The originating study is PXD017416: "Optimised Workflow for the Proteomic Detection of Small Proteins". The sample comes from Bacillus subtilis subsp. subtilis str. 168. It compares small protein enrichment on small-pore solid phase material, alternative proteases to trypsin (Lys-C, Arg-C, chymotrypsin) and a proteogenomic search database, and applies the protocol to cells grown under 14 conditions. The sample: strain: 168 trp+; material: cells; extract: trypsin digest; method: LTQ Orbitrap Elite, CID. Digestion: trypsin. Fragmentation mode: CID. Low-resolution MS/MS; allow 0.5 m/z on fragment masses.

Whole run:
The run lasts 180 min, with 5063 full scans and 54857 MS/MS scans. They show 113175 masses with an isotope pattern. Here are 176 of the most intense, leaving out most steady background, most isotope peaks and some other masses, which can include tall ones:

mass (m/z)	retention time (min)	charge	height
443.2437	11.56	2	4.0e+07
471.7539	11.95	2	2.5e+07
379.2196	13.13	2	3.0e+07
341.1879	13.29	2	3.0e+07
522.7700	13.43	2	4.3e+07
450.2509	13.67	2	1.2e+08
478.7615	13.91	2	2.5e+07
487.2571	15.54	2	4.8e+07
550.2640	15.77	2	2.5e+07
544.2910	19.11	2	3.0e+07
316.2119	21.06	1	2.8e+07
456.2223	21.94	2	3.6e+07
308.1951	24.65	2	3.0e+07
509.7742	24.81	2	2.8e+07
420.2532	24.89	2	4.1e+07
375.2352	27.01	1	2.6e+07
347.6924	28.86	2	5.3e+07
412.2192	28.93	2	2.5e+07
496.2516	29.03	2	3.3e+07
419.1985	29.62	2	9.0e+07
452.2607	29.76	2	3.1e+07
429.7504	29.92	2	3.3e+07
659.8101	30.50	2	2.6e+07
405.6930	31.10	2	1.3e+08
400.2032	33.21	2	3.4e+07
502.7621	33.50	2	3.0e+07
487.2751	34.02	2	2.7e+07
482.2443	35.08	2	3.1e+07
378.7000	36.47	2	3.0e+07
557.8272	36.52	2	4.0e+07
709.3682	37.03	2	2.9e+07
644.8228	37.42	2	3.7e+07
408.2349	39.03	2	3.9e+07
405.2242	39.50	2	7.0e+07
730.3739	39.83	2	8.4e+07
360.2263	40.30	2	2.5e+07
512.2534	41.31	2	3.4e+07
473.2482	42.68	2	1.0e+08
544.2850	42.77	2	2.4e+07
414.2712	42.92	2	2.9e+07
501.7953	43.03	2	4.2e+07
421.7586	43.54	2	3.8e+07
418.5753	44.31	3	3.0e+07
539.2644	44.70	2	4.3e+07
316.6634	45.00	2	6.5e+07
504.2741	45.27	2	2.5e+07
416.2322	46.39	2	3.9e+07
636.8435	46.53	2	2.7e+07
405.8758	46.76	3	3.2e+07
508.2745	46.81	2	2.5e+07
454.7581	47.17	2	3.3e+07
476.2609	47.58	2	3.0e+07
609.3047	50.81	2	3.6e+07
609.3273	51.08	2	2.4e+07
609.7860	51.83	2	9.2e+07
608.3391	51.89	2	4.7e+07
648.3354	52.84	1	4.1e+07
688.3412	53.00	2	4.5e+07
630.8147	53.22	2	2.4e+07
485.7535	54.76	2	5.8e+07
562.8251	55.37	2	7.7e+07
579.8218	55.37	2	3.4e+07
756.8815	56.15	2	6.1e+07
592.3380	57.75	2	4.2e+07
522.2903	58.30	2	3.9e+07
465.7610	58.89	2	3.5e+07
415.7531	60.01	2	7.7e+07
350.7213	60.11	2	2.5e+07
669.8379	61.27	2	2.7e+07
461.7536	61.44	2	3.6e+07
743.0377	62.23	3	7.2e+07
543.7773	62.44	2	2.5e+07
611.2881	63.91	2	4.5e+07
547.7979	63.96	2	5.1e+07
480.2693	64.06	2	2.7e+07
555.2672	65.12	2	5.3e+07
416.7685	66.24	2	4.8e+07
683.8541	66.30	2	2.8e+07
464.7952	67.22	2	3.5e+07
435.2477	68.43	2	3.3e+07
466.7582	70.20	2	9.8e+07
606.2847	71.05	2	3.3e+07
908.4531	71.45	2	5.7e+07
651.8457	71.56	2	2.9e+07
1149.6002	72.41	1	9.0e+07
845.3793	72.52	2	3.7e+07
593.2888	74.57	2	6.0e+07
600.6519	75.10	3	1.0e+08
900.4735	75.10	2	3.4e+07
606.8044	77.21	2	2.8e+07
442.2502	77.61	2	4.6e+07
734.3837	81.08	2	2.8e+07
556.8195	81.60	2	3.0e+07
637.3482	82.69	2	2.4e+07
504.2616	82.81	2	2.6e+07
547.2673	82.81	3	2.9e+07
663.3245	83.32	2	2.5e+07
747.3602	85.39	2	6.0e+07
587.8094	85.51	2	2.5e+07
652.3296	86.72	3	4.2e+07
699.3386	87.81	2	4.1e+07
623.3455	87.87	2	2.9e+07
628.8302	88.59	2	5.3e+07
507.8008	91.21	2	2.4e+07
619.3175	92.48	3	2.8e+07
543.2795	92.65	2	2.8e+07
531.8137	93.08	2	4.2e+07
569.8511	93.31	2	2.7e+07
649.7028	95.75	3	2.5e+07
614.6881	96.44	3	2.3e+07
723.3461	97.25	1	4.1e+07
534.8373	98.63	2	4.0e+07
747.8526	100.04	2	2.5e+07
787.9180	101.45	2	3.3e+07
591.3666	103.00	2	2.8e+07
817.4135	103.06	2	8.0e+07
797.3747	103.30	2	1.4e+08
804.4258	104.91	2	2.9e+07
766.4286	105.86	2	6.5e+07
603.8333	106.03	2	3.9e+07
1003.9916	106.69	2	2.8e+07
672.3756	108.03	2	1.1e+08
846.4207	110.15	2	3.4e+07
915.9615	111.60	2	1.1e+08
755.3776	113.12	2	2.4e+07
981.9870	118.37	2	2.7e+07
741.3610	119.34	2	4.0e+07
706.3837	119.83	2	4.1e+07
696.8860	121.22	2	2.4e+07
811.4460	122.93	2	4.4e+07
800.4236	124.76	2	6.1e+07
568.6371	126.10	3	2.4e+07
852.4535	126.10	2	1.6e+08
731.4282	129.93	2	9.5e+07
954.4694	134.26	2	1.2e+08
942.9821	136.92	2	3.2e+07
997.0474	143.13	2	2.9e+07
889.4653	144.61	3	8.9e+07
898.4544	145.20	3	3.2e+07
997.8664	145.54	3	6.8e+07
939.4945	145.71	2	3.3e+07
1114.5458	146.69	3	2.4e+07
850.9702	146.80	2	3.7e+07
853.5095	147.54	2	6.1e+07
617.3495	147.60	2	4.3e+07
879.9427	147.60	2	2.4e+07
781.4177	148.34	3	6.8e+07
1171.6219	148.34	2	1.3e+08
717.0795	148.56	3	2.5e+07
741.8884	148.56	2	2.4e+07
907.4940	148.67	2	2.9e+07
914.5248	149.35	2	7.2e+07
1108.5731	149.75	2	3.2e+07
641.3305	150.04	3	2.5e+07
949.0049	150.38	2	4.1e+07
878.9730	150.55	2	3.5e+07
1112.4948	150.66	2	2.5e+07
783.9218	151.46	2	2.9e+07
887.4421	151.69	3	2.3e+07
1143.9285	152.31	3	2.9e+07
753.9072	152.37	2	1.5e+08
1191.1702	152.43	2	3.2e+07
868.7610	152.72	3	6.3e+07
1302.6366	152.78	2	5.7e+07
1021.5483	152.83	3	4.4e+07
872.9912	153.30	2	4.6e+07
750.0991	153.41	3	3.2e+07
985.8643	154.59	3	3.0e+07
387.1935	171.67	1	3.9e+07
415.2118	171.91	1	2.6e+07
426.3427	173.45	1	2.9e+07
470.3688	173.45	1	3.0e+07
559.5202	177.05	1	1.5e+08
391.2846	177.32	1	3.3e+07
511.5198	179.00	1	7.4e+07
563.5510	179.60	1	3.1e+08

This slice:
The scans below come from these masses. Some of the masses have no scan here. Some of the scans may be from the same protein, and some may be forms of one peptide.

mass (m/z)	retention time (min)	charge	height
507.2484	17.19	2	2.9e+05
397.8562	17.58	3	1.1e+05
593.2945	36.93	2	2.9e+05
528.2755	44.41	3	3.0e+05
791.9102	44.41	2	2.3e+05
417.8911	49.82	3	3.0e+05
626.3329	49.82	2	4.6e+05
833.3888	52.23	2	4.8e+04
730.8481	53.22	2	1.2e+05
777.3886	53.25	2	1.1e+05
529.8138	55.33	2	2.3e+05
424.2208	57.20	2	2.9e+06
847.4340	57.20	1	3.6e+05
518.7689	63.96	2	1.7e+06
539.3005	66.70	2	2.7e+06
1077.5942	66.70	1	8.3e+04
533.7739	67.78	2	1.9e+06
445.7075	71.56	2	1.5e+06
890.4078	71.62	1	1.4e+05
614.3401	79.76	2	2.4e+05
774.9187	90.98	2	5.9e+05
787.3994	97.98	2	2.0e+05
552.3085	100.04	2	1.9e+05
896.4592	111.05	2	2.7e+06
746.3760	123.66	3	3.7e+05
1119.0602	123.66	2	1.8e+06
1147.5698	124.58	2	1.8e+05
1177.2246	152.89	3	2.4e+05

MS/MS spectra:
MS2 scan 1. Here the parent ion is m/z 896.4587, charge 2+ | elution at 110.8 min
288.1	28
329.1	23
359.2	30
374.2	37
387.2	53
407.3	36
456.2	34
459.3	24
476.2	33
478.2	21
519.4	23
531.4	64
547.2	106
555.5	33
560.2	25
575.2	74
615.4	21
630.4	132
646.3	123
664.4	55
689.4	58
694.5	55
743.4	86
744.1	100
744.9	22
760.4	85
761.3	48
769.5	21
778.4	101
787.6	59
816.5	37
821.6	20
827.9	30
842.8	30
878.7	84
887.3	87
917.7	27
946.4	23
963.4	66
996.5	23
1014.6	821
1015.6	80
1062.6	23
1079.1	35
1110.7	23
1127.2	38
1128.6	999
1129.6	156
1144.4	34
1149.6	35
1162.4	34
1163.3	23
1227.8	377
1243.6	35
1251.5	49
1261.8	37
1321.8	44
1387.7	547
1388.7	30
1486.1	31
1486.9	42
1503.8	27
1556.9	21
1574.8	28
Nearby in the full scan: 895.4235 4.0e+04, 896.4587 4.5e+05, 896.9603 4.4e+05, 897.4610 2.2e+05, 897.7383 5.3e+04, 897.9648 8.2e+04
Peaks accounted for:
- 531.4: y(5)
- 630.4: y(6) +V
- 816.5: y(7) +W
- 917.7: y(8) +T
- 459.3: y(8)^2
- 1014.6: y(9) +P
- 1128.6: y(10) +N
- 1227.8: y(11) +V
- 1387.7: y(12) +C[Carbamidomethyl]
- 694.5: y(12)^2
- 744.1: y(13)^2 +V
- 787.6: y(14)^2 +S
- 664.4: b(6)
- 778.4: b(7) +N
- 1162.4: b(10) +PTW
- 1261.8: b(11) +V
- 1503.8: b(13) +EL
- 1574.8: b(14) +A
- 996.5: y(9)-H2O
- 1110.7: y(10)-H2O
- 387.2: b(4)-H2O
- 547.2: b(5)-H2O
- 646.3: b(6)-H2O
- 760.4: b(7)-H2O
- 1243.6: b(11)-H2O
- 887.3: prec-H2O^2
- 1015.6: y(9) M+1
- 1129.6: y(10) M+1
- 1163.3: b(10) M+1
- 1388.7: y(12) M+1
ID: FASVC[Carbamidomethyl]VNPTWVELAAK
Probability: 99%

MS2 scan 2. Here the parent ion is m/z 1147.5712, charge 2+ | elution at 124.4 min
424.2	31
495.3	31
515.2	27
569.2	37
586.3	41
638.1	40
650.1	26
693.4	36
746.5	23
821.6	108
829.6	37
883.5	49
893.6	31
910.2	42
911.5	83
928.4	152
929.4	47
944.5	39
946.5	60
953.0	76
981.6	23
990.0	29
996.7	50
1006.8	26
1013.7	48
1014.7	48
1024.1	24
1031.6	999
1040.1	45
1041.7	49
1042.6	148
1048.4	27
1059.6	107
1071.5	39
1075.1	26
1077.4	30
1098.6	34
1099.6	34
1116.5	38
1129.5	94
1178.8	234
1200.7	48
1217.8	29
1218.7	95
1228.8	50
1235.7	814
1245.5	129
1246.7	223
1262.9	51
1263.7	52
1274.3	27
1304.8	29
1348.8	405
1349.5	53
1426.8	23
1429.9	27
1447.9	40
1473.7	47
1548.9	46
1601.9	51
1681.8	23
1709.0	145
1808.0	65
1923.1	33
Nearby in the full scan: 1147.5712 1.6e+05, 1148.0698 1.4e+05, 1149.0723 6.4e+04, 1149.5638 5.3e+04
Peaks accounted for:
- 693.4: y(6)
- 821.6: y(8) +GA
- 1031.6: y(10) +PL
- 1178.8: y(11) +F
- 1235.7: y(12) +G
- 1348.8: y(13) +I
- 1447.9: y(14) +V
- 1548.9: y(15) +T
- 1709.0: y(16) +C[Carbamidomethyl]
- 1808.0: y(17) +V
- 1923.1: y(18) +D
- 1040.1: y(20)^2 +GV
- 586.3: b(6)
- 946.5: b(9) +C[Carbamidomethyl]TV
- 1059.6: b(10) +I
- 1116.5: b(11) +G
- 1263.7: b(12) +F
- 1473.7: b(14) +PL
- 1601.9: b(16) +GA
- 1013.7: y(10)-H2O
- 1217.8: y(12)-H2O
- 1218.7: y(12)-NH3
- 1429.9: y(14)-H2O
- 928.4: b(9)-H2O
- 1041.7: b(10)-H2O
- 1042.6: b(10)-NH3
- 1098.6: b(11)-H2O
- 1245.5: b(12)-H2O
- 1246.7: b(12)-NH3
- 929.4: b(9)-H2O M+1
ID: [Carbamidomethyl]-GTGVDVC[Carbamidomethyl]TVIGFPLGANTTETK
Probability: 20%
Alternative assignments: GTGVD[Carbamidomethyl]VC[Carbamidomethyl]TVIGFPLGANTTETK 10%; something else 70%
These differ only in where the modification sits.

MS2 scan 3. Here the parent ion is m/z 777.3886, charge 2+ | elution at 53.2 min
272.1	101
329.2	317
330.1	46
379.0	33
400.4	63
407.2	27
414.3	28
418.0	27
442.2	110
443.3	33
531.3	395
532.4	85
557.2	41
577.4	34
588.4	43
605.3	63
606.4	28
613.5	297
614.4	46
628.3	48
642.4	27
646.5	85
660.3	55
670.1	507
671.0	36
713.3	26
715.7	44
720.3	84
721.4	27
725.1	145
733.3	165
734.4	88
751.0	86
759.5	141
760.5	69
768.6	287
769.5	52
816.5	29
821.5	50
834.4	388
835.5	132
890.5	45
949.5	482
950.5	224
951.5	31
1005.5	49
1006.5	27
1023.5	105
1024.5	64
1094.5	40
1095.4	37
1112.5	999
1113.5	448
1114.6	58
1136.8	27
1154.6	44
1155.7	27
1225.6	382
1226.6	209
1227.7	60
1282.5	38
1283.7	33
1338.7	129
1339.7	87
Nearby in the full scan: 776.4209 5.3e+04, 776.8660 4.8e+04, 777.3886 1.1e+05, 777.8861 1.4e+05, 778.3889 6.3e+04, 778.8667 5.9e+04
Peaks accounted for:
- 272.1: y(2) +PR
- 400.4: y(3) +K
- 531.3: y(4) +M
- 646.5: y(5) +D
- 733.3: y(6) +S
- 834.4: y(7) +T
- 418.0: y(7)^2
- 949.5: y(8) +D
- 1112.5: y(9) +Y
- 1225.6: y(10) +I
- 613.5: y(10)^2
- 1338.7: y(11) +I
- 670.1: y(11)^2
- 329.2: b(3) +SQI
- 442.2: b(4) +I
- 605.3: b(5) +Y
- 720.3: b(6) +D
- 821.5: b(7) +T
- 1023.5: b(9) +SD
- 1154.6: b(10) +M
- 1282.5: b(11) +K
- 628.3: y(5)-H2O
- 816.5: y(7)-H2O
- 1094.5: y(9)-H2O
- 725.1: y(12)-H2O^2
- 588.4: b(5)-NH3
- 890.5: b(8)-H2O
- 1005.5: b(9)-H2O
- 414.3: a(4)
- 577.4: a(5)
- 768.6: prec-H2O^2
- 443.3: b(4) M+1
- 532.4: y(4) M+1
- 606.4: b(5) M+1
- 721.4: b(6) M+1
- 734.4: y(6) M+1
- 835.5: y(7) M+1
- 950.5: y(8) M+1
- 1024.5: b(9) M+1
- 1113.5: y(9) M+1
- 1155.7: b(10) M+1
- 1226.6: y(10) M+1
- 1339.7: y(11) M+1
ID: SQIIYDTSDMKPR
Probability: 99%

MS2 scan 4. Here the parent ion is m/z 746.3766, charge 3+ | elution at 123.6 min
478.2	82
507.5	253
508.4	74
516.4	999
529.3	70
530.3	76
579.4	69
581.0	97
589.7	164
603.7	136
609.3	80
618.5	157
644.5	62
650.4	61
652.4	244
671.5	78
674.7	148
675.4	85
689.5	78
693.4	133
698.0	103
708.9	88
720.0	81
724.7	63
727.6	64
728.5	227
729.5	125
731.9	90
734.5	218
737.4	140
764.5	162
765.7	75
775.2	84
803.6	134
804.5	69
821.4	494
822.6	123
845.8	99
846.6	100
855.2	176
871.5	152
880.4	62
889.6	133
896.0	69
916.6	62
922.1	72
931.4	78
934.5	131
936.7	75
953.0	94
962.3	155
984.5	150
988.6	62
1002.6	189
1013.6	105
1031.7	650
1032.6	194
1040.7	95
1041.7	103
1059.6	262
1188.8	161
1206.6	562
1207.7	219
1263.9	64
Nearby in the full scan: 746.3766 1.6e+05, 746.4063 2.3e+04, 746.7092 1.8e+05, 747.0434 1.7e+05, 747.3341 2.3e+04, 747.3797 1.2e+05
Peaks accounted for:
- 478.2: y(4)
- 579.4: y(5) +T
- 693.4: y(6) +N
- 764.5: y(7) +A
- 821.4: y(8) +G
- 934.5: y(9) +L
- 1031.7: y(10) +P
- 516.4: y(10)^2
- 618.5: y(12)^2 +GF
- 724.7: y(14)^2 +VI
- 775.2: y(15)^2 +T
- 855.2: y(16)^2 +C[Carbamidomethyl]
- 962.3: y(18)^2 +DV
- 529.3: b(6)
- 689.5: b(7) +C[Carbamidomethyl]
- 889.6: b(9) +TV
- 1002.6: b(10) +I
- 1059.6: b(11) +G
- 530.3: b(11)^2
- 1206.6: b(12) +F
- 652.4: b(13)^2 +P
- 708.9: b(14)^2 +L
- 737.4: b(15)^2 +G
- 916.6: y(9)-H2O
- 1013.6: y(10)-H2O
- 728.5: b(15)-H2O^2
- 922.1: b(19)-H2O^2
- 871.5: b(9)-H2O or b(18)-H2O^2
- 765.7: y(7) M+1
- 822.6: y(8) M+1
- 1032.6: y(10) M+1
- 1207.7: b(12) M+1
ID: GTGVDVC[Carbamidomethyl]TVIGFPLGANTTETK
Probability: 99%

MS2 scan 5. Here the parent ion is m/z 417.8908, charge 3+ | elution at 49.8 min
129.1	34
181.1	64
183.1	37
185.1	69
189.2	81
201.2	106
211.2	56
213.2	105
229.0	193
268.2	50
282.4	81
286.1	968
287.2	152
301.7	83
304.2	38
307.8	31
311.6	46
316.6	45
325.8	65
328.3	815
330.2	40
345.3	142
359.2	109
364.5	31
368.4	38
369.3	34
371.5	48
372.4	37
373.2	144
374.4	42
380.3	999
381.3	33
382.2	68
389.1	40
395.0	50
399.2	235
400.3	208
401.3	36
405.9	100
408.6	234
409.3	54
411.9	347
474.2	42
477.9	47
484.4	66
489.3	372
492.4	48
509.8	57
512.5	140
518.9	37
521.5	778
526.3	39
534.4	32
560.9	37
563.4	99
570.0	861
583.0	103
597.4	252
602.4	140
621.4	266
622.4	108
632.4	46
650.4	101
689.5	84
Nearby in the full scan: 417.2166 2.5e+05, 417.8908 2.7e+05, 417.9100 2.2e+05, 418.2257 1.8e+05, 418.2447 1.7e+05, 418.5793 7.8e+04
Peaks accounted for:
- 489.3: y(4)
- 602.4: y(5) +I
- 301.7: y(5)^2
- 689.5: y(6) +S
- 518.9: y(9)^2 +FEA
- 583.0: y(10)^2 +K
- 492.4: b(4)
- 563.4: b(5) +A
- 282.4: b(5)^2
- 650.4: b(6) +S
- 325.8: b(6)^2
- 382.2: b(7)^2 +I
- 373.2: b(7)-H2O^2
- 345.3: y(6)^2 or b(3)-H2O
- 411.9: prec-H2O^3
ID: SKFEASIDNLK
Probability: 99%

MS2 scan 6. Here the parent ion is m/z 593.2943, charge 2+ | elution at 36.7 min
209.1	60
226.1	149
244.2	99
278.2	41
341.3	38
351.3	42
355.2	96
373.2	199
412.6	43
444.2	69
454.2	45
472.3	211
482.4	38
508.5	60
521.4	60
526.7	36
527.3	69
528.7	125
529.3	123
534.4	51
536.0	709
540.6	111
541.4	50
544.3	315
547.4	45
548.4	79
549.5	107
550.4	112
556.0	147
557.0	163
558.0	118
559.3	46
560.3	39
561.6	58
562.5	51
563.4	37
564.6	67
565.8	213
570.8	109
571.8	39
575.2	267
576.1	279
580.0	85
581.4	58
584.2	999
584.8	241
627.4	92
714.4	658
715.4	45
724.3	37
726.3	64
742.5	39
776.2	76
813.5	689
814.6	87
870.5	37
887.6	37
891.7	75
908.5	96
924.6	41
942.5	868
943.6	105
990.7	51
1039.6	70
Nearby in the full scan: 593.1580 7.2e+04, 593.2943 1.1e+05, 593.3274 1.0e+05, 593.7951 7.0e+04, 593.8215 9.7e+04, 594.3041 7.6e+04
Peaks accounted for:
- 278.2: y(2) +MK
- 627.4: y(5) +SYV
- 714.4: y(6) +S
- 813.5: y(7) +V
- 942.5: y(8) +E
- 536.0: y(9)^2 +K
- 244.2: b(2) +DK
- 373.2: b(3) +E
- 472.3: b(4) +V
- 559.3: b(5) +S
- 908.5: b(8) +SYV
- 1039.6: b(9) +M
- 226.1: b(2)-H2O
- 355.2: b(3)-H2O
- 454.2: b(4)-H2O
- 584.2: prec-H2O^2
- 715.4: y(6) M+1
- 814.6: y(7) M+1
- 943.6: y(8) M+1
ID: DKEVSSYVMK
Probability: 99%

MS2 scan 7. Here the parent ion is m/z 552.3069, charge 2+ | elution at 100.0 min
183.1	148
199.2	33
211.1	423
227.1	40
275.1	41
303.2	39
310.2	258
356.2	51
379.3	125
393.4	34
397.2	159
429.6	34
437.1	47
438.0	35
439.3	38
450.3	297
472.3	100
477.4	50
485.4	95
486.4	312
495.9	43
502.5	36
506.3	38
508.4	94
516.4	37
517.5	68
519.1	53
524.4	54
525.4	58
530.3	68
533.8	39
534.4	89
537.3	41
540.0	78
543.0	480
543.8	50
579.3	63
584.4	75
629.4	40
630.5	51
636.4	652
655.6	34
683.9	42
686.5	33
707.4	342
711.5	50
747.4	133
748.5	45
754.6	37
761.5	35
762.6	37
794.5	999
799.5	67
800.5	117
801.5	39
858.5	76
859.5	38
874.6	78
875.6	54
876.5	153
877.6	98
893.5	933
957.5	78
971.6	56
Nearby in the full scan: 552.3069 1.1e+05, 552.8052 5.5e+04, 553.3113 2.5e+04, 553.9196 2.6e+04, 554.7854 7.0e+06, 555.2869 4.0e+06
Peaks accounted for:
- 393.4: y(3) +FVK
- 508.4: y(4) +D
- 579.3: y(5) +A
- 636.4: y(6) +G
- 707.4: y(7) +A
- 794.5: y(8) +S
- 893.5: y(9) +V
- 211.1: b(2) +[Delta:H(2)C(2)]-LA
- 310.2: b(3) +V
- 397.2: b(4) +S
- 525.4: b(6) +AG
- 711.5: b(8) +AD
- 858.5: b(9) +F
- 957.5: b(10) +V
- 876.5: y(9)-NH3
- 379.3: b(4)-H2O
- 450.3: b(5)-H2O
- 183.1: a(2)
- 543.0: prec-H2O^2
- 859.5: b(9) M+1
- 877.6: y(9)-NH3 M+1
ID: [Delta:H(2)C(2)]-LAVSAGADFVK
Probability: 75%
Alternative assignments: something else 25%

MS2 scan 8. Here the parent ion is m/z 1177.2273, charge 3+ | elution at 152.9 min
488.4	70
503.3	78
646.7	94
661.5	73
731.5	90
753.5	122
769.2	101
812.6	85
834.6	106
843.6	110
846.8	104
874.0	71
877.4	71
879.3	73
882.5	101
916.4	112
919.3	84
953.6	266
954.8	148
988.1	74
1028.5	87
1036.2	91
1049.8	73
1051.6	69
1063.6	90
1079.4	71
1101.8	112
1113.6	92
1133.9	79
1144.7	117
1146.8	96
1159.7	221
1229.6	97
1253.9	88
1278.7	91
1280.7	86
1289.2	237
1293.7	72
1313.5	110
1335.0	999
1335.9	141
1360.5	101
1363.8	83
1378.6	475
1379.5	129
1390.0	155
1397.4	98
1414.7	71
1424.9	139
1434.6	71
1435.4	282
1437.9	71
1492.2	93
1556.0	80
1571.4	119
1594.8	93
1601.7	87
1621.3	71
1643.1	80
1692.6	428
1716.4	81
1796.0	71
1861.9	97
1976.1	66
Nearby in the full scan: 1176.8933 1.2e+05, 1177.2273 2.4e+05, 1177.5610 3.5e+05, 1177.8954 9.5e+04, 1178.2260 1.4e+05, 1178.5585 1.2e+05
Peaks accounted for:
- 503.3: y(4)
- 753.5: y(6) +SY
- 882.5: y(7) +E
- 953.6: y(8) +A
- 1424.9: y(12)
- 1556.0: y(13) +M
- 1378.6: y(24)^2
- 488.4: b(8)^2
- 1363.8: b(12)
- 1861.9: b(16)
- 988.1: b(17)^2 +L
- 1289.2: b(22)^2
- 1643.1: b(28)^2
- 1692.6: b(29)^2 +V
- 1049.8: y(9)-NH3
- 1159.7: b(20)-H2O^2
ID: EPC[Carbamidomethyl]FQLEAGFIAEQIQLMN[Deamidated]DQIAESYEQVK
Probability: 55%
Alternative assignments: EPC[Carbamidomethyl]FQLEAGFIAEQIQLMNDQ[Deamidated]IAESYEQVK 20%; something else 25%
These differ only in where the modification sits.

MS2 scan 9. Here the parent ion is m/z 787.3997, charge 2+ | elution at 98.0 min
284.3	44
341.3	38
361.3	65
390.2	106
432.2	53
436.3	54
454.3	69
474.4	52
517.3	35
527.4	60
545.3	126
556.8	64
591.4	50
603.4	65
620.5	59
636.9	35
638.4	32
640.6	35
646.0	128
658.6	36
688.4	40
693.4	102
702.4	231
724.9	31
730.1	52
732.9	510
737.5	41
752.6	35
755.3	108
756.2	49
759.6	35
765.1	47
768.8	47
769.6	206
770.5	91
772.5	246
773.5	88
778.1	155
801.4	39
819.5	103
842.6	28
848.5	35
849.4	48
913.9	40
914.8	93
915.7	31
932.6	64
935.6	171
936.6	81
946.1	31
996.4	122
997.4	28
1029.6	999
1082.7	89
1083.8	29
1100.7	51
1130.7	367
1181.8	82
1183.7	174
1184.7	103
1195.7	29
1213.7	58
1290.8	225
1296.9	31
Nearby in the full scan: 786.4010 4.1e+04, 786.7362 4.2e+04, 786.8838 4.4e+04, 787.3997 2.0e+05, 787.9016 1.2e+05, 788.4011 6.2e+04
Peaks accounted for:
- 361.3: y(3) +ADR
- 474.4: y(4) +I
- 603.4: y(5) +E
- 819.5: y(7) +SE
- 932.6: y(8) +L
- 1029.6: y(9) +P
- 1130.7: y(10) +T
- 1290.8: y(11) +C[Carbamidomethyl]
- 646.0: y(11)^2
- 702.4: y(12)^2 +I
- 284.3: b(3) +GLI
- 545.3: b(5) +C[Carbamidomethyl]T
- 842.6: b(8) +PLS
- 1100.7: b(10) +EE
- 1213.7: b(11) +I
- 801.4: y(7)-H2O
- 527.4: b(5)-H2O
- 737.5: b(7)-H2O
- 1082.7: b(10)-H2O
- 1195.7: b(11)-H2O
- 1083.8: b(10)-H2O M+1
ID: GLIC[Carbamidomethyl]TPLSEEIADR
Probability: 99%

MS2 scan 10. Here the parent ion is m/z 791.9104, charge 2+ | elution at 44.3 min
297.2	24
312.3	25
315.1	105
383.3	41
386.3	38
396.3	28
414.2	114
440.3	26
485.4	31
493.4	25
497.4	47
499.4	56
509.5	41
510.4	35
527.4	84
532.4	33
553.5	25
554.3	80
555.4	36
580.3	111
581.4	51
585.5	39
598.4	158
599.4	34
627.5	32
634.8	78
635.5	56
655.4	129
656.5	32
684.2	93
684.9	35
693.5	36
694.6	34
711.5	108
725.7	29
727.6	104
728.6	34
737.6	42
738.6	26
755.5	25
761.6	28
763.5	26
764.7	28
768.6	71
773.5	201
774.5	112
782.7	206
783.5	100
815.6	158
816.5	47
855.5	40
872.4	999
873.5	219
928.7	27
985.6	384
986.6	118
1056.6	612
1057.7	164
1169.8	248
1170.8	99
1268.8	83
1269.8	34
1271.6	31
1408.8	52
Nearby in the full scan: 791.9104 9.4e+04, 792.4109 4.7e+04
Peaks accounted for:
- 312.3: y(2) +HR
- 440.3: y(3) +Q
- 497.4: y(4) +G
- 554.3: y(5) +G
- 655.4: y(6) +T
- 815.6: y(7) +C[Carbamidomethyl]
- 872.4: y(8) +G
- 985.6: y(9) +I
- 493.4: y(9)^2
- 1056.6: y(10) +A
- 1169.8: y(11) +I
- 585.5: y(11)^2
- 1268.8: y(12) +V
- 315.1: b(3) +SQV
- 414.2: b(4) +V
- 527.4: b(5) +I
- 598.4: b(6) +A
- 711.5: b(7) +I
- 768.6: b(8) +G
- 928.7: b(9) +C[Carbamidomethyl]
- 1271.6: b(13)
- 1408.8: b(14) +H
- 855.5: y(8)-NH3
- 297.2: b(3)-H2O
- 396.3: b(4)-H2O
- 509.5: b(5)-H2O
- 580.3: b(6)-H2O
- 693.5: b(7)-H2O
- 386.3: a(4)
- 499.4: a(5)
- 555.4: y(5) M+1
- 599.4: b(6) M+1
- 656.5: y(6) M+1
- 816.5: y(7) M+1
- 873.5: y(8) M+1
- 986.6: y(9) M+1
- 1057.7: y(10) M+1
- 1170.8: y(11) M+1
- 1269.8: y(12) M+1
ID: SQVVIAIGC[Carbamidomethyl]TGGQHR
Probability: 99%

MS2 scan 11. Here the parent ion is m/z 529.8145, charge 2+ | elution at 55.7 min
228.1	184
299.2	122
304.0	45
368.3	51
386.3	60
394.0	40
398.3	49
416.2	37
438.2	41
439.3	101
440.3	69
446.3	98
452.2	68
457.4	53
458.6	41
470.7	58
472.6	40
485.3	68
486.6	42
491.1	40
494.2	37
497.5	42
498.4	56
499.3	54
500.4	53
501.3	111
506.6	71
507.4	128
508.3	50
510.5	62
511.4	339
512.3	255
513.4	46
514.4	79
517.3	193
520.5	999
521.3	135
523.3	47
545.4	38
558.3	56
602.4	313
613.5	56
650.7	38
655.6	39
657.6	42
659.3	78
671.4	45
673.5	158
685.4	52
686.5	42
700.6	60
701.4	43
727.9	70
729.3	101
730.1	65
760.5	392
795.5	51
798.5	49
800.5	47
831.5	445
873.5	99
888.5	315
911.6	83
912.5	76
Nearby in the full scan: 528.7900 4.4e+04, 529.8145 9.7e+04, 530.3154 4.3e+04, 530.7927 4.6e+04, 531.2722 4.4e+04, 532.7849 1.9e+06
Peaks accounted for:
- 446.3: y(4)
- 545.4: y(5) +V
- 602.4: y(6) +G
- 673.5: y(7) +A
- 760.5: y(8) +S
- 831.5: y(9) +A
- 888.5: y(10) +G
- 228.1: b(2) +[Carbamidomethyl]-IG
- 299.2: b(3) +A
- 386.3: b(4) +S
- 457.4: b(5) +A
- 514.4: b(6) +G
- 613.5: b(7) +V
- 368.3: b(4)-H2O
- 439.3: b(5)-H2O
- 795.5: b(9)-H2O
- 520.5: prec-H2O^2
ID: [Carbamidomethyl]-IGASAGVSIVK
Probability: 85%
Alternative assignments: something else 15%

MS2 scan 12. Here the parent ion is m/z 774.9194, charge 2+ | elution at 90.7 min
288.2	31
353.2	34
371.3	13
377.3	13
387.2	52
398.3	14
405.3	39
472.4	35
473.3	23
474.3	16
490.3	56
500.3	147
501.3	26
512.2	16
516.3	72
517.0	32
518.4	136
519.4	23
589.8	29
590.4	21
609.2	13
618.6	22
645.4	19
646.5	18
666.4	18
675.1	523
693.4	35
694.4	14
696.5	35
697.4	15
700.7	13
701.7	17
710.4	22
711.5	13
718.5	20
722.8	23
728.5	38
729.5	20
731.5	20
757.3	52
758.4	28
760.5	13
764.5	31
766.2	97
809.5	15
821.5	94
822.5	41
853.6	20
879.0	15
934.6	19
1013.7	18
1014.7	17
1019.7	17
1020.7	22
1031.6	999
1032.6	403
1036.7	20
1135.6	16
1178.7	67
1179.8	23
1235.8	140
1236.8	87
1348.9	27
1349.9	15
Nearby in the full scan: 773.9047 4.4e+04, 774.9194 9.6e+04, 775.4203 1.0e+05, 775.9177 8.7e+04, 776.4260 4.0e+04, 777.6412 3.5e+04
Relative to scan 4, the neutral mass is about 688.28 Da lighter. Shared peaks include scan 4's y(6), y(7), y(8), y(10), y(10)^2 and y(12)^2. Shifted by that mass: scan 4's b(12) to 518.4 (b(5) here).
Peaks accounted for:
- 377.3: y(3) +ETK
- 693.4: y(6) +NTT
- 764.5: y(7) +A
- 821.5: y(8) +G
- 1031.6: y(10) +PL
- 516.3: y(10)^2
- 1178.7: y(11) +F
- 1235.8: y(12) +G
- 618.6: y(12)^2
- 1348.9: y(13) +I
- 675.1: y(13)^2
- 518.4: b(5)
- 728.5: b(7) +PL
- 353.2: b(4)-H2O
- 500.3: b(5)-H2O
- 710.4: b(7)-H2O
- 490.3: a(5)
- 766.2: prec-H2O^2
- 501.3: b(5)-H2O M+1
- 519.4: b(5) M+1
- 694.4: y(6) M+1
- 729.5: b(7) M+1
- 822.5: y(8) M+1
- 1032.6: y(10) M+1
- 1179.8: y(11) M+1
- 1236.8: y(12) M+1
- 1349.9: y(13) M+1
ID: TVIGFPLGANTTETK
Probability: 99%

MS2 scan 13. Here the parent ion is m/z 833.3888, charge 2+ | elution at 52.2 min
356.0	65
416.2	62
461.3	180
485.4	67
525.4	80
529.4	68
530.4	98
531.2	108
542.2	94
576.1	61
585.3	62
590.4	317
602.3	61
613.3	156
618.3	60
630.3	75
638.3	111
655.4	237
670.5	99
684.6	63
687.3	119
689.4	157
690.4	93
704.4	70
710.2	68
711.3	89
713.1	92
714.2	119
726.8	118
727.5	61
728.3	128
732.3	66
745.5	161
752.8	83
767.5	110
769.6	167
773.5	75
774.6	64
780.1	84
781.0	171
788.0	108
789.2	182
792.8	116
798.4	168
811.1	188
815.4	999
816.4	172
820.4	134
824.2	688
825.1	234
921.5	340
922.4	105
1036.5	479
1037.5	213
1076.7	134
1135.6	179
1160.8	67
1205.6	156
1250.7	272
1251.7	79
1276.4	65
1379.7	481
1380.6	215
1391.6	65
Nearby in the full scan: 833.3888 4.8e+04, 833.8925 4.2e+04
Peaks accounted for:
- 461.3: y(5)
- 590.4: y(6) +E
- 689.4: y(7) +V
- 820.4: y(8) +M
- 921.5: y(9) +T
- 1036.5: y(10) +D
- 1135.6: y(11) +V
- 1250.7: y(12) +D
- 1379.7: y(13) +E
- 416.2: b(3) +[Carbamidomethyl]-TKE
- 531.2: b(4) +D
- 630.3: b(5) +V
- 1205.6: b(10)
- 613.3: b(5)-NH3
- 727.5: b(6)-H2O
- 728.3: b(6)-NH3
- 602.3: a(5)
- 745.5: b(6) or y(14)-H2O^2
- 824.2: prec-H2O^2
- 922.4: y(9) M+1
- 1037.5: y(10) M+1
- 1251.7: y(12) M+1
- 1380.6: y(13) M+1
ID: [Carbamidomethyl]-TKEDVDTMVEAGASR
Probability: 70%
Alternative assignments: something else 30%

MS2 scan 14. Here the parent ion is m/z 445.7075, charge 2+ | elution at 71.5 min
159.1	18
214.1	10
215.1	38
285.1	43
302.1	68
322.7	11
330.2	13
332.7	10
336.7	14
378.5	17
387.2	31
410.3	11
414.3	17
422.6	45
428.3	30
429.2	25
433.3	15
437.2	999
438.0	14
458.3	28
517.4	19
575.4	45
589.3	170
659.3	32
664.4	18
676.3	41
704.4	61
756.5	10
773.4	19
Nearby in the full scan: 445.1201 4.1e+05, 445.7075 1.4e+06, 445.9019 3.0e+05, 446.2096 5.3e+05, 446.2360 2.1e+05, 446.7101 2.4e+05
Peaks accounted for:
- 215.1: y(2) +PV
- 330.2: y(3) +D
- 458.3: y(4) +K
- 589.3: y(5) +M
- 704.4: y(6) +D
- 302.1: b(2) +WD
- 676.3: b(5) +MKD
- 387.2: b(6)^2 +P
- 285.1: b(2)-NH3
- 659.3: b(5)-NH3
- 437.2: prec-H2O^2
ID: WDMKDPV
Probability: 99%

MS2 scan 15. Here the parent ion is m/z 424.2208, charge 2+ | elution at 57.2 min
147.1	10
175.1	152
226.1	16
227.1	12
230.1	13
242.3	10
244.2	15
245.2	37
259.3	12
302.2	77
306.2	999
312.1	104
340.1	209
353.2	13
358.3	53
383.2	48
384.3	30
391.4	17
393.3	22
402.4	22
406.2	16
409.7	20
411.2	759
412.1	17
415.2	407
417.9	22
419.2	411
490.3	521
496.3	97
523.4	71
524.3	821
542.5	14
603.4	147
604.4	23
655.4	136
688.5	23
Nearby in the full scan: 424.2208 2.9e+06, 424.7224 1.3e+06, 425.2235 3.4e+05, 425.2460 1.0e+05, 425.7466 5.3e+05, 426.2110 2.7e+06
Peaks accounted for:
- 175.1: y(1) +R
- 306.2: y(2) +M
- 419.2: y(3) +L
- 490.3: y(4) +A
- 603.4: y(5) +I
- 302.2: y(5)^2
- 245.2: b(2) +ED
- 358.3: b(3) +I
- 402.4: y(3)-NH3
- 340.1: b(3)-H2O
- 411.2: b(4)-H2O
- 524.3: b(5)-H2O
- 655.4: b(6)-H2O
- 415.2: prec-H2O^2
- 412.1: b(4)-H2O M+1
- 604.4: y(5) M+1
ID: EDIALMR
Probability: 98%

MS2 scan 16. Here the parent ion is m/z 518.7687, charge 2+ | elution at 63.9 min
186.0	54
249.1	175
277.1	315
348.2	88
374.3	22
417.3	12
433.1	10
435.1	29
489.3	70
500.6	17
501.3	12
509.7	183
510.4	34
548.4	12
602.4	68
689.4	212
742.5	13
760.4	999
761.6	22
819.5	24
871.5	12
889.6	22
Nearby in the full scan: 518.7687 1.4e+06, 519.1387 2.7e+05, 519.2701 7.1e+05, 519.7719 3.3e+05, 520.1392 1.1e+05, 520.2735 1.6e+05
Relative to scan 5, the neutral mass is about 215.13 Da lighter. Recurring here: scan 5's y(4), y(5) and y(6). Shifted by that mass: scan 5's b(4) to 277.1 (b(2) here), b(5) to 348.2 (b(3) here), b(6) to 435.1 (b(4) here).
Peaks accounted for:
- 374.3: y(3) +NLK
- 489.3: y(4) +D
- 602.4: y(5) +I
- 689.4: y(6) +S
- 760.4: y(7) +A
- 889.6: y(8) +E
- 277.1: b(2) +FE
- 348.2: b(3) +A
- 435.1: b(4) +S
- 548.4: b(5) +I
- 742.5: y(7)-H2O
- 871.5: y(8)-H2O
- 249.1: a(2)
- 509.7: prec-H2O^2
- 761.6: y(7) M+1
ID: FEASIDNLK
Probability: 99%

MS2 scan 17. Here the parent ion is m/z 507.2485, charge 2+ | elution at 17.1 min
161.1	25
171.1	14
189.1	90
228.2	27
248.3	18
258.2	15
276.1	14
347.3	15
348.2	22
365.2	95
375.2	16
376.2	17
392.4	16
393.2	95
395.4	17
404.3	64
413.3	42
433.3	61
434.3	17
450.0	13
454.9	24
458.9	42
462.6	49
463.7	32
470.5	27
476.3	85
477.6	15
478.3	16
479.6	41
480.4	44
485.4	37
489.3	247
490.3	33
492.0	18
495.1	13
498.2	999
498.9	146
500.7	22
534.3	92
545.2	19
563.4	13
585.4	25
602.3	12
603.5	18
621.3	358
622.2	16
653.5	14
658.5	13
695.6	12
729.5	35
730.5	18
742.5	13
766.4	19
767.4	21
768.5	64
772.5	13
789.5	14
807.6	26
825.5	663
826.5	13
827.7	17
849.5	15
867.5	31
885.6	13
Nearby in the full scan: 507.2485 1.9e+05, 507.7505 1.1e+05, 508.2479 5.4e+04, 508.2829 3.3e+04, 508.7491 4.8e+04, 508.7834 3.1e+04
Peaks accounted for:
- 433.3: y(5)
- 534.3: y(6) +T
- 621.3: y(7) +S
- 768.5: y(8) +F
- 825.5: y(9) +G
- 413.3: y(9)^2
- 189.1: b(2) +ST
- 393.2: b(4) +GF
- 480.4: b(5) +S
- 867.5: b(10)
- 807.6: y(9)-H2O
- 404.3: y(9)-H2O^2
- 228.2: b(3)-H2O
- 161.1: a(2)
- 365.2: a(4)
- 498.2: prec-H2O^2
- 434.3: y(5) M+1
- 622.2: y(7) M+1
- 826.5: y(9) M+1
ID: STGFSTGGATK
Probability: 99%

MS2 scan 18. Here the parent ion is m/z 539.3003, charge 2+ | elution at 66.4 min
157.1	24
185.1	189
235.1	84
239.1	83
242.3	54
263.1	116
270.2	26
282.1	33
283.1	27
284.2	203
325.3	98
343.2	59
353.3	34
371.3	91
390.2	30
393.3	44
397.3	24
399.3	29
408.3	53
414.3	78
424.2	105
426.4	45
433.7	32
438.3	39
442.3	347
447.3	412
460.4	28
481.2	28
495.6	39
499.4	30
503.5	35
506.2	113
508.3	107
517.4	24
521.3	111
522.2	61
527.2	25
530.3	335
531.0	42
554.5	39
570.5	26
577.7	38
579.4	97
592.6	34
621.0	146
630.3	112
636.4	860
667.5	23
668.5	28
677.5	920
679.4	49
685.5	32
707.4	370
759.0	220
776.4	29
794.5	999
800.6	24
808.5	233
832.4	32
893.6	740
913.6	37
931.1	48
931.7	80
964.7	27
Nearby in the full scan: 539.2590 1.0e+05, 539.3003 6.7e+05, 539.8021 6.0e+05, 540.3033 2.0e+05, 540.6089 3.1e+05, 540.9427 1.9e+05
Peaks accounted for:
- 393.3: y(3) +FVK
- 508.3: y(4) +D
- 579.4: y(5) +A
- 636.4: y(6) +G
- 707.4: y(7) +A
- 794.5: y(8) +S
- 893.6: y(9) +V
- 447.3: y(9)^2
- 185.1: b(2) +LA
- 284.2: b(3) +V
- 371.3: b(4) +S
- 442.3: b(5) +A
- 499.4: b(6) +G
- 570.5: b(7) +A
- 685.5: b(8) +D
- 832.4: b(9) +F
- 776.4: y(8)-H2O
- 353.3: b(4)-H2O
- 424.2: b(5)-H2O
- 481.2: b(6)-H2O
- 667.5: b(8)-H2O
- 913.6: b(10)-H2O
- 157.1: a(2)
- 343.2: a(4)
- 414.3: a(5)
- 530.3: prec-H2O^2
ID: LAVSAGADFVK
Probability: 99%

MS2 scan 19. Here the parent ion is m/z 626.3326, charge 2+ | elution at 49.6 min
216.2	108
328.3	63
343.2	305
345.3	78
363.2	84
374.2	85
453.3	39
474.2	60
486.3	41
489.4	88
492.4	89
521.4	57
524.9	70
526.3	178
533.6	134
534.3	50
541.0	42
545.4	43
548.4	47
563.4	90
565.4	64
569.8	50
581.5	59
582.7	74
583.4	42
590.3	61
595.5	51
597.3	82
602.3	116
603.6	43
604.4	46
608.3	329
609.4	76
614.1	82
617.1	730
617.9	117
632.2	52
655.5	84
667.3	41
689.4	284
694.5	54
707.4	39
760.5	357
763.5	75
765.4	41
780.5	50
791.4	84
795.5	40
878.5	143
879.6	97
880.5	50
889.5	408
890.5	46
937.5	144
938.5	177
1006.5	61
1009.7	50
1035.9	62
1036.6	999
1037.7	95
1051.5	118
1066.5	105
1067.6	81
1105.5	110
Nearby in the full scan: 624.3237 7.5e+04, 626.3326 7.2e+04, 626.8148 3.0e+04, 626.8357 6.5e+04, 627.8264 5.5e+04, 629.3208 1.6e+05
Same neutral mass as scan 5, at another charge and at about the same time. Recurring here: scan 5's b(4), b(5), y(4) and y(6).
Peaks accounted for:
- 374.2: y(3) +NLK
- 489.4: y(4) +D
- 689.4: y(6) +SI
- 760.5: y(7) +A
- 889.5: y(8) +E
- 1036.6: y(9) +F
- 216.2: b(2) +SK
- 363.2: b(3) +F
- 492.4: b(4) +E
- 563.4: b(5) +A
- 763.5: b(7) +SI
- 878.5: b(8) +D
- 1105.5: b(10) +NL
- 474.2: b(4)-H2O
- 545.4: b(5)-H2O
- 617.1: prec-H2O^2
- 879.6: b(8) M+1
- 890.5: y(8) M+1
- 1037.7: y(9) M+1
ID: SKFEASIDNLK
Probability: 99%

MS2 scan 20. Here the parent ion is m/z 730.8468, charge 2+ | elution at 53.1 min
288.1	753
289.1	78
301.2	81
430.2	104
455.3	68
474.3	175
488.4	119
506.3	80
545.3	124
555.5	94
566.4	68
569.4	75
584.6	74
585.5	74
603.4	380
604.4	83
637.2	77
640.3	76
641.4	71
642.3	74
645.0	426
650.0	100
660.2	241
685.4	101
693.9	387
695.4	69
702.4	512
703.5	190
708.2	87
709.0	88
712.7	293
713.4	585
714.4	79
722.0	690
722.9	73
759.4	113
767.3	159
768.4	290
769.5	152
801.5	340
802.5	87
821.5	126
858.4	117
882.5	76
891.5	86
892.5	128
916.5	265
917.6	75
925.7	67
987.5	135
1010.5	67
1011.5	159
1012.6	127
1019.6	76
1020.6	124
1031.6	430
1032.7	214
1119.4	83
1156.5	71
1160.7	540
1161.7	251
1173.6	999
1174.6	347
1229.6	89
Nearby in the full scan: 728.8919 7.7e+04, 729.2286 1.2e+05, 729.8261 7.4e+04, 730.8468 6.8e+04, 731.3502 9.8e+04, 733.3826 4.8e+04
Peaks accounted for:
- 288.1: y(2) +IR
- 474.3: y(4) +AD
- 603.4: y(5) +E
- 702.4: y(6) +V
- 801.5: y(7) +V
- 916.5: y(8) +D
- 1031.6: y(9) +D
- 1160.7: y(10) +E
- 645.0: y(11)^2 +K
- 301.2: b(2) +[Carbamidomethyl]-DK
- 430.2: b(3) +E
- 545.3: b(4) +D
- 660.2: b(5) +D
- 759.4: b(6) +V
- 858.4: b(7) +V
- 987.5: b(8) +E
- 1173.6: b(10) +AD
- 585.5: y(5)-H2O
- 685.4: y(6)-NH3
- 642.3: b(5)-H2O
- 1156.5: b(10)-NH3
- 722.0: prec-H2O^2
- 604.4: y(5) M+1
- 703.5: y(6) M+1
- 802.5: y(7) M+1
- 917.6: y(8) M+1
- 1032.7: y(9) M+1
- 1161.7: y(10) M+1
- 1174.6: b(10) M+1
ID: [Carbamidomethyl]-DKEDDVVEADIR
Probability: 85%
Alternative assignments: something else 15%

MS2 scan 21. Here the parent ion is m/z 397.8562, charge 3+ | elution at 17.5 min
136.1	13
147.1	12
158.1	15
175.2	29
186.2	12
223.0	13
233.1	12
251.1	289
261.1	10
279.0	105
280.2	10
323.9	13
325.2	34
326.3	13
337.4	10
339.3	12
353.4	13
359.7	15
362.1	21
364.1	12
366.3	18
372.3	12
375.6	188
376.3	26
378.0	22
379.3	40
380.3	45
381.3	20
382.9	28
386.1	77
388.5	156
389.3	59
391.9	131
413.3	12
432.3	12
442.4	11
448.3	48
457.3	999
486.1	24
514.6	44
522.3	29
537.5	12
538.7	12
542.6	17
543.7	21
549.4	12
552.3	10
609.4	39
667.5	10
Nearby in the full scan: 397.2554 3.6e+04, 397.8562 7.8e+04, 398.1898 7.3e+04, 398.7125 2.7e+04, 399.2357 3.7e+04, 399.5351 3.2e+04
Peaks accounted for:
- 175.2: y(1) +R
- 325.2: y(5)^2
- 375.6: y(6)^2 +T
- 457.3: y(7)^2 +Y
- 279.0: b(2) +DY
- 448.3: y(7)-H2O^2
- 251.1: a(2) or y(6)^3
- 391.9: prec-H2O^3
ID: DYYTHVTHR
Probability: 99%

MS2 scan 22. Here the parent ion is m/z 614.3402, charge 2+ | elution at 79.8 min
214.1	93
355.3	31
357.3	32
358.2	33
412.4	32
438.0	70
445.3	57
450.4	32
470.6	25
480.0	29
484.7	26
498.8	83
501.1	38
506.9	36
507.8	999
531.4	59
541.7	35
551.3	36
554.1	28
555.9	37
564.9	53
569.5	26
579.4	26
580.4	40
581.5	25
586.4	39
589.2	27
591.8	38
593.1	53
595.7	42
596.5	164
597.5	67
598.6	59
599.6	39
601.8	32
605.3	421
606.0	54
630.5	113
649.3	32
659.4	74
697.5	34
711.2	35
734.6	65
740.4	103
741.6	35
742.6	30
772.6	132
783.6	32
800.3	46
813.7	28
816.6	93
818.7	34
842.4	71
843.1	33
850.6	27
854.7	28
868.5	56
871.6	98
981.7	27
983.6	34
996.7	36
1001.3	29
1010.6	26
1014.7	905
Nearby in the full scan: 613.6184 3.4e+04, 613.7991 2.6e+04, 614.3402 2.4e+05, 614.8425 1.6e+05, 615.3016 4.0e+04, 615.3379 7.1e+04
Against scan 1, this peptide measures about 564.24 Da lighter. Shared peaks include that scan's y(5), y(6), y(7) and y(9). Shifted by that mass: that scan's b(7) to 214.1 (b(2) here), b(11) to 697.5 (b(6) here), b(14) to 1010.6 (b(9) here).
Peaks accounted for:
- 531.4: y(5)
- 630.5: y(6) +V
- 816.6: y(7) +W
- 1014.7: y(9) +PT
- 507.8: y(9)^2
- 214.1: b(2) +VN
- 412.4: b(4) +PT
- 697.5: b(6) +WV
- 1010.6: b(9) +ELA
- 996.7: y(9)-H2O
- 498.8: y(9)-H2O^2
- 580.4: b(5)-H2O
- 605.3: prec-H2O^2
ID: VNPTWVELAAK
Probability: 99%

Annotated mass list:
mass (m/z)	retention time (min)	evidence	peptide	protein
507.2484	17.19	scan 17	STGFSTGGATK	deoC
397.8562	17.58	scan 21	DYYTHVTHR	yvcJ
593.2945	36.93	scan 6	DKEVSSYVMK	yvcJ
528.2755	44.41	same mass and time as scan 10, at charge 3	SQVVIAIGC[Carbamidomethyl]TGGQHR	yvcJ
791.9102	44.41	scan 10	SQVVIAIGC[Carbamidomethyl]TGGQHR	yvcJ
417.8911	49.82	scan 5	SKFEASIDNLK	yslB
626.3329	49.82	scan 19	SKFEASIDNLK	yslB
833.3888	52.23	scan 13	[Carbamidomethyl]-TKEDVDTMVEAGASR (uncertain)	deoC, if the peptide is right
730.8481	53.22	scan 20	[Carbamidomethyl]-DKEDDVVEADIR	deoC
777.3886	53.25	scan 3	SQIIYDTSDMKPR	yvcJ
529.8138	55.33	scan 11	[Carbamidomethyl]-IGASAGVSIVK	deoC
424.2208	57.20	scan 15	EDIALMR	deoC
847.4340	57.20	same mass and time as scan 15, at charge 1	EDIALMR	deoC
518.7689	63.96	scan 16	FEASIDNLK	yslB
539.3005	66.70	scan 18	LAVSAGADFVK	deoC
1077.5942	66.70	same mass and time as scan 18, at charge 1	LAVSAGADFVK	deoC
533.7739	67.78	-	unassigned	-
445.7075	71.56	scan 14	WDMKDPV	yslB
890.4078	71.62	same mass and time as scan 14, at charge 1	WDMKDPV	yslB
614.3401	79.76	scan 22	VNPTWVELAAK	deoC
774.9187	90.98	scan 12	TVIGFPLGANTTETK	deoC
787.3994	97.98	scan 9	GLIC[Carbamidomethyl]TPLSEEIADR	ribBA
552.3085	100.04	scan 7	[Delta:H(2)C(2)]-LAVSAGADFVK (uncertain)	deoC, if the peptide is right
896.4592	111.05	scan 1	FASVC[Carbamidomethyl]VNPTWVELAAK	deoC
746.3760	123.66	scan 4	GTGVDVC[Carbamidomethyl]TVIGFPLGANTTETK	deoC
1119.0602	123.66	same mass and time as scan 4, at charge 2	GTGVDVC[Carbamidomethyl]TVIGFPLGANTTETK	deoC
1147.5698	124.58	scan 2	[Carbamidomethyl]-GTGVDVC[Carbamidomethyl]TVIGFPLGANTTETK (only a guess)	deoC, if the peptide is right
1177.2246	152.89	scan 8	EPC[Carbamidomethyl]FQLEAGFIAEQIQLMN[Deamidated]DQIAESYEQVK (uncertain)	yslB, if the peptide is right

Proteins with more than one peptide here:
- Scans 1, 4, 11, 12, 15, 17, 18, 20 and 22: 9 peptides of Deoxyribose-phosphate aldolase (deoC, P39121). These scans cover residues 33-48, 52-73, 99-110, 142-152, 154-171 and 203-213 of its 223 residues. Scans 2, 7 and 13 may belong here too.
- Scans 3, 6, 10 and 21: 4 peptides of Nucleotide-binding protein YvcJ (yvcJ, O06973). These scans cover residues 141-153, 213-222, 250-264 and 279-287 of its 295 residues.
- Scans 5, 14, 16 and 19: 3 peptides of Uncharacterized protein YslB (yslB, P42955). These scans cover residues 3-13 and 142-148 of its 148 residues. Scan 8 may belong here too.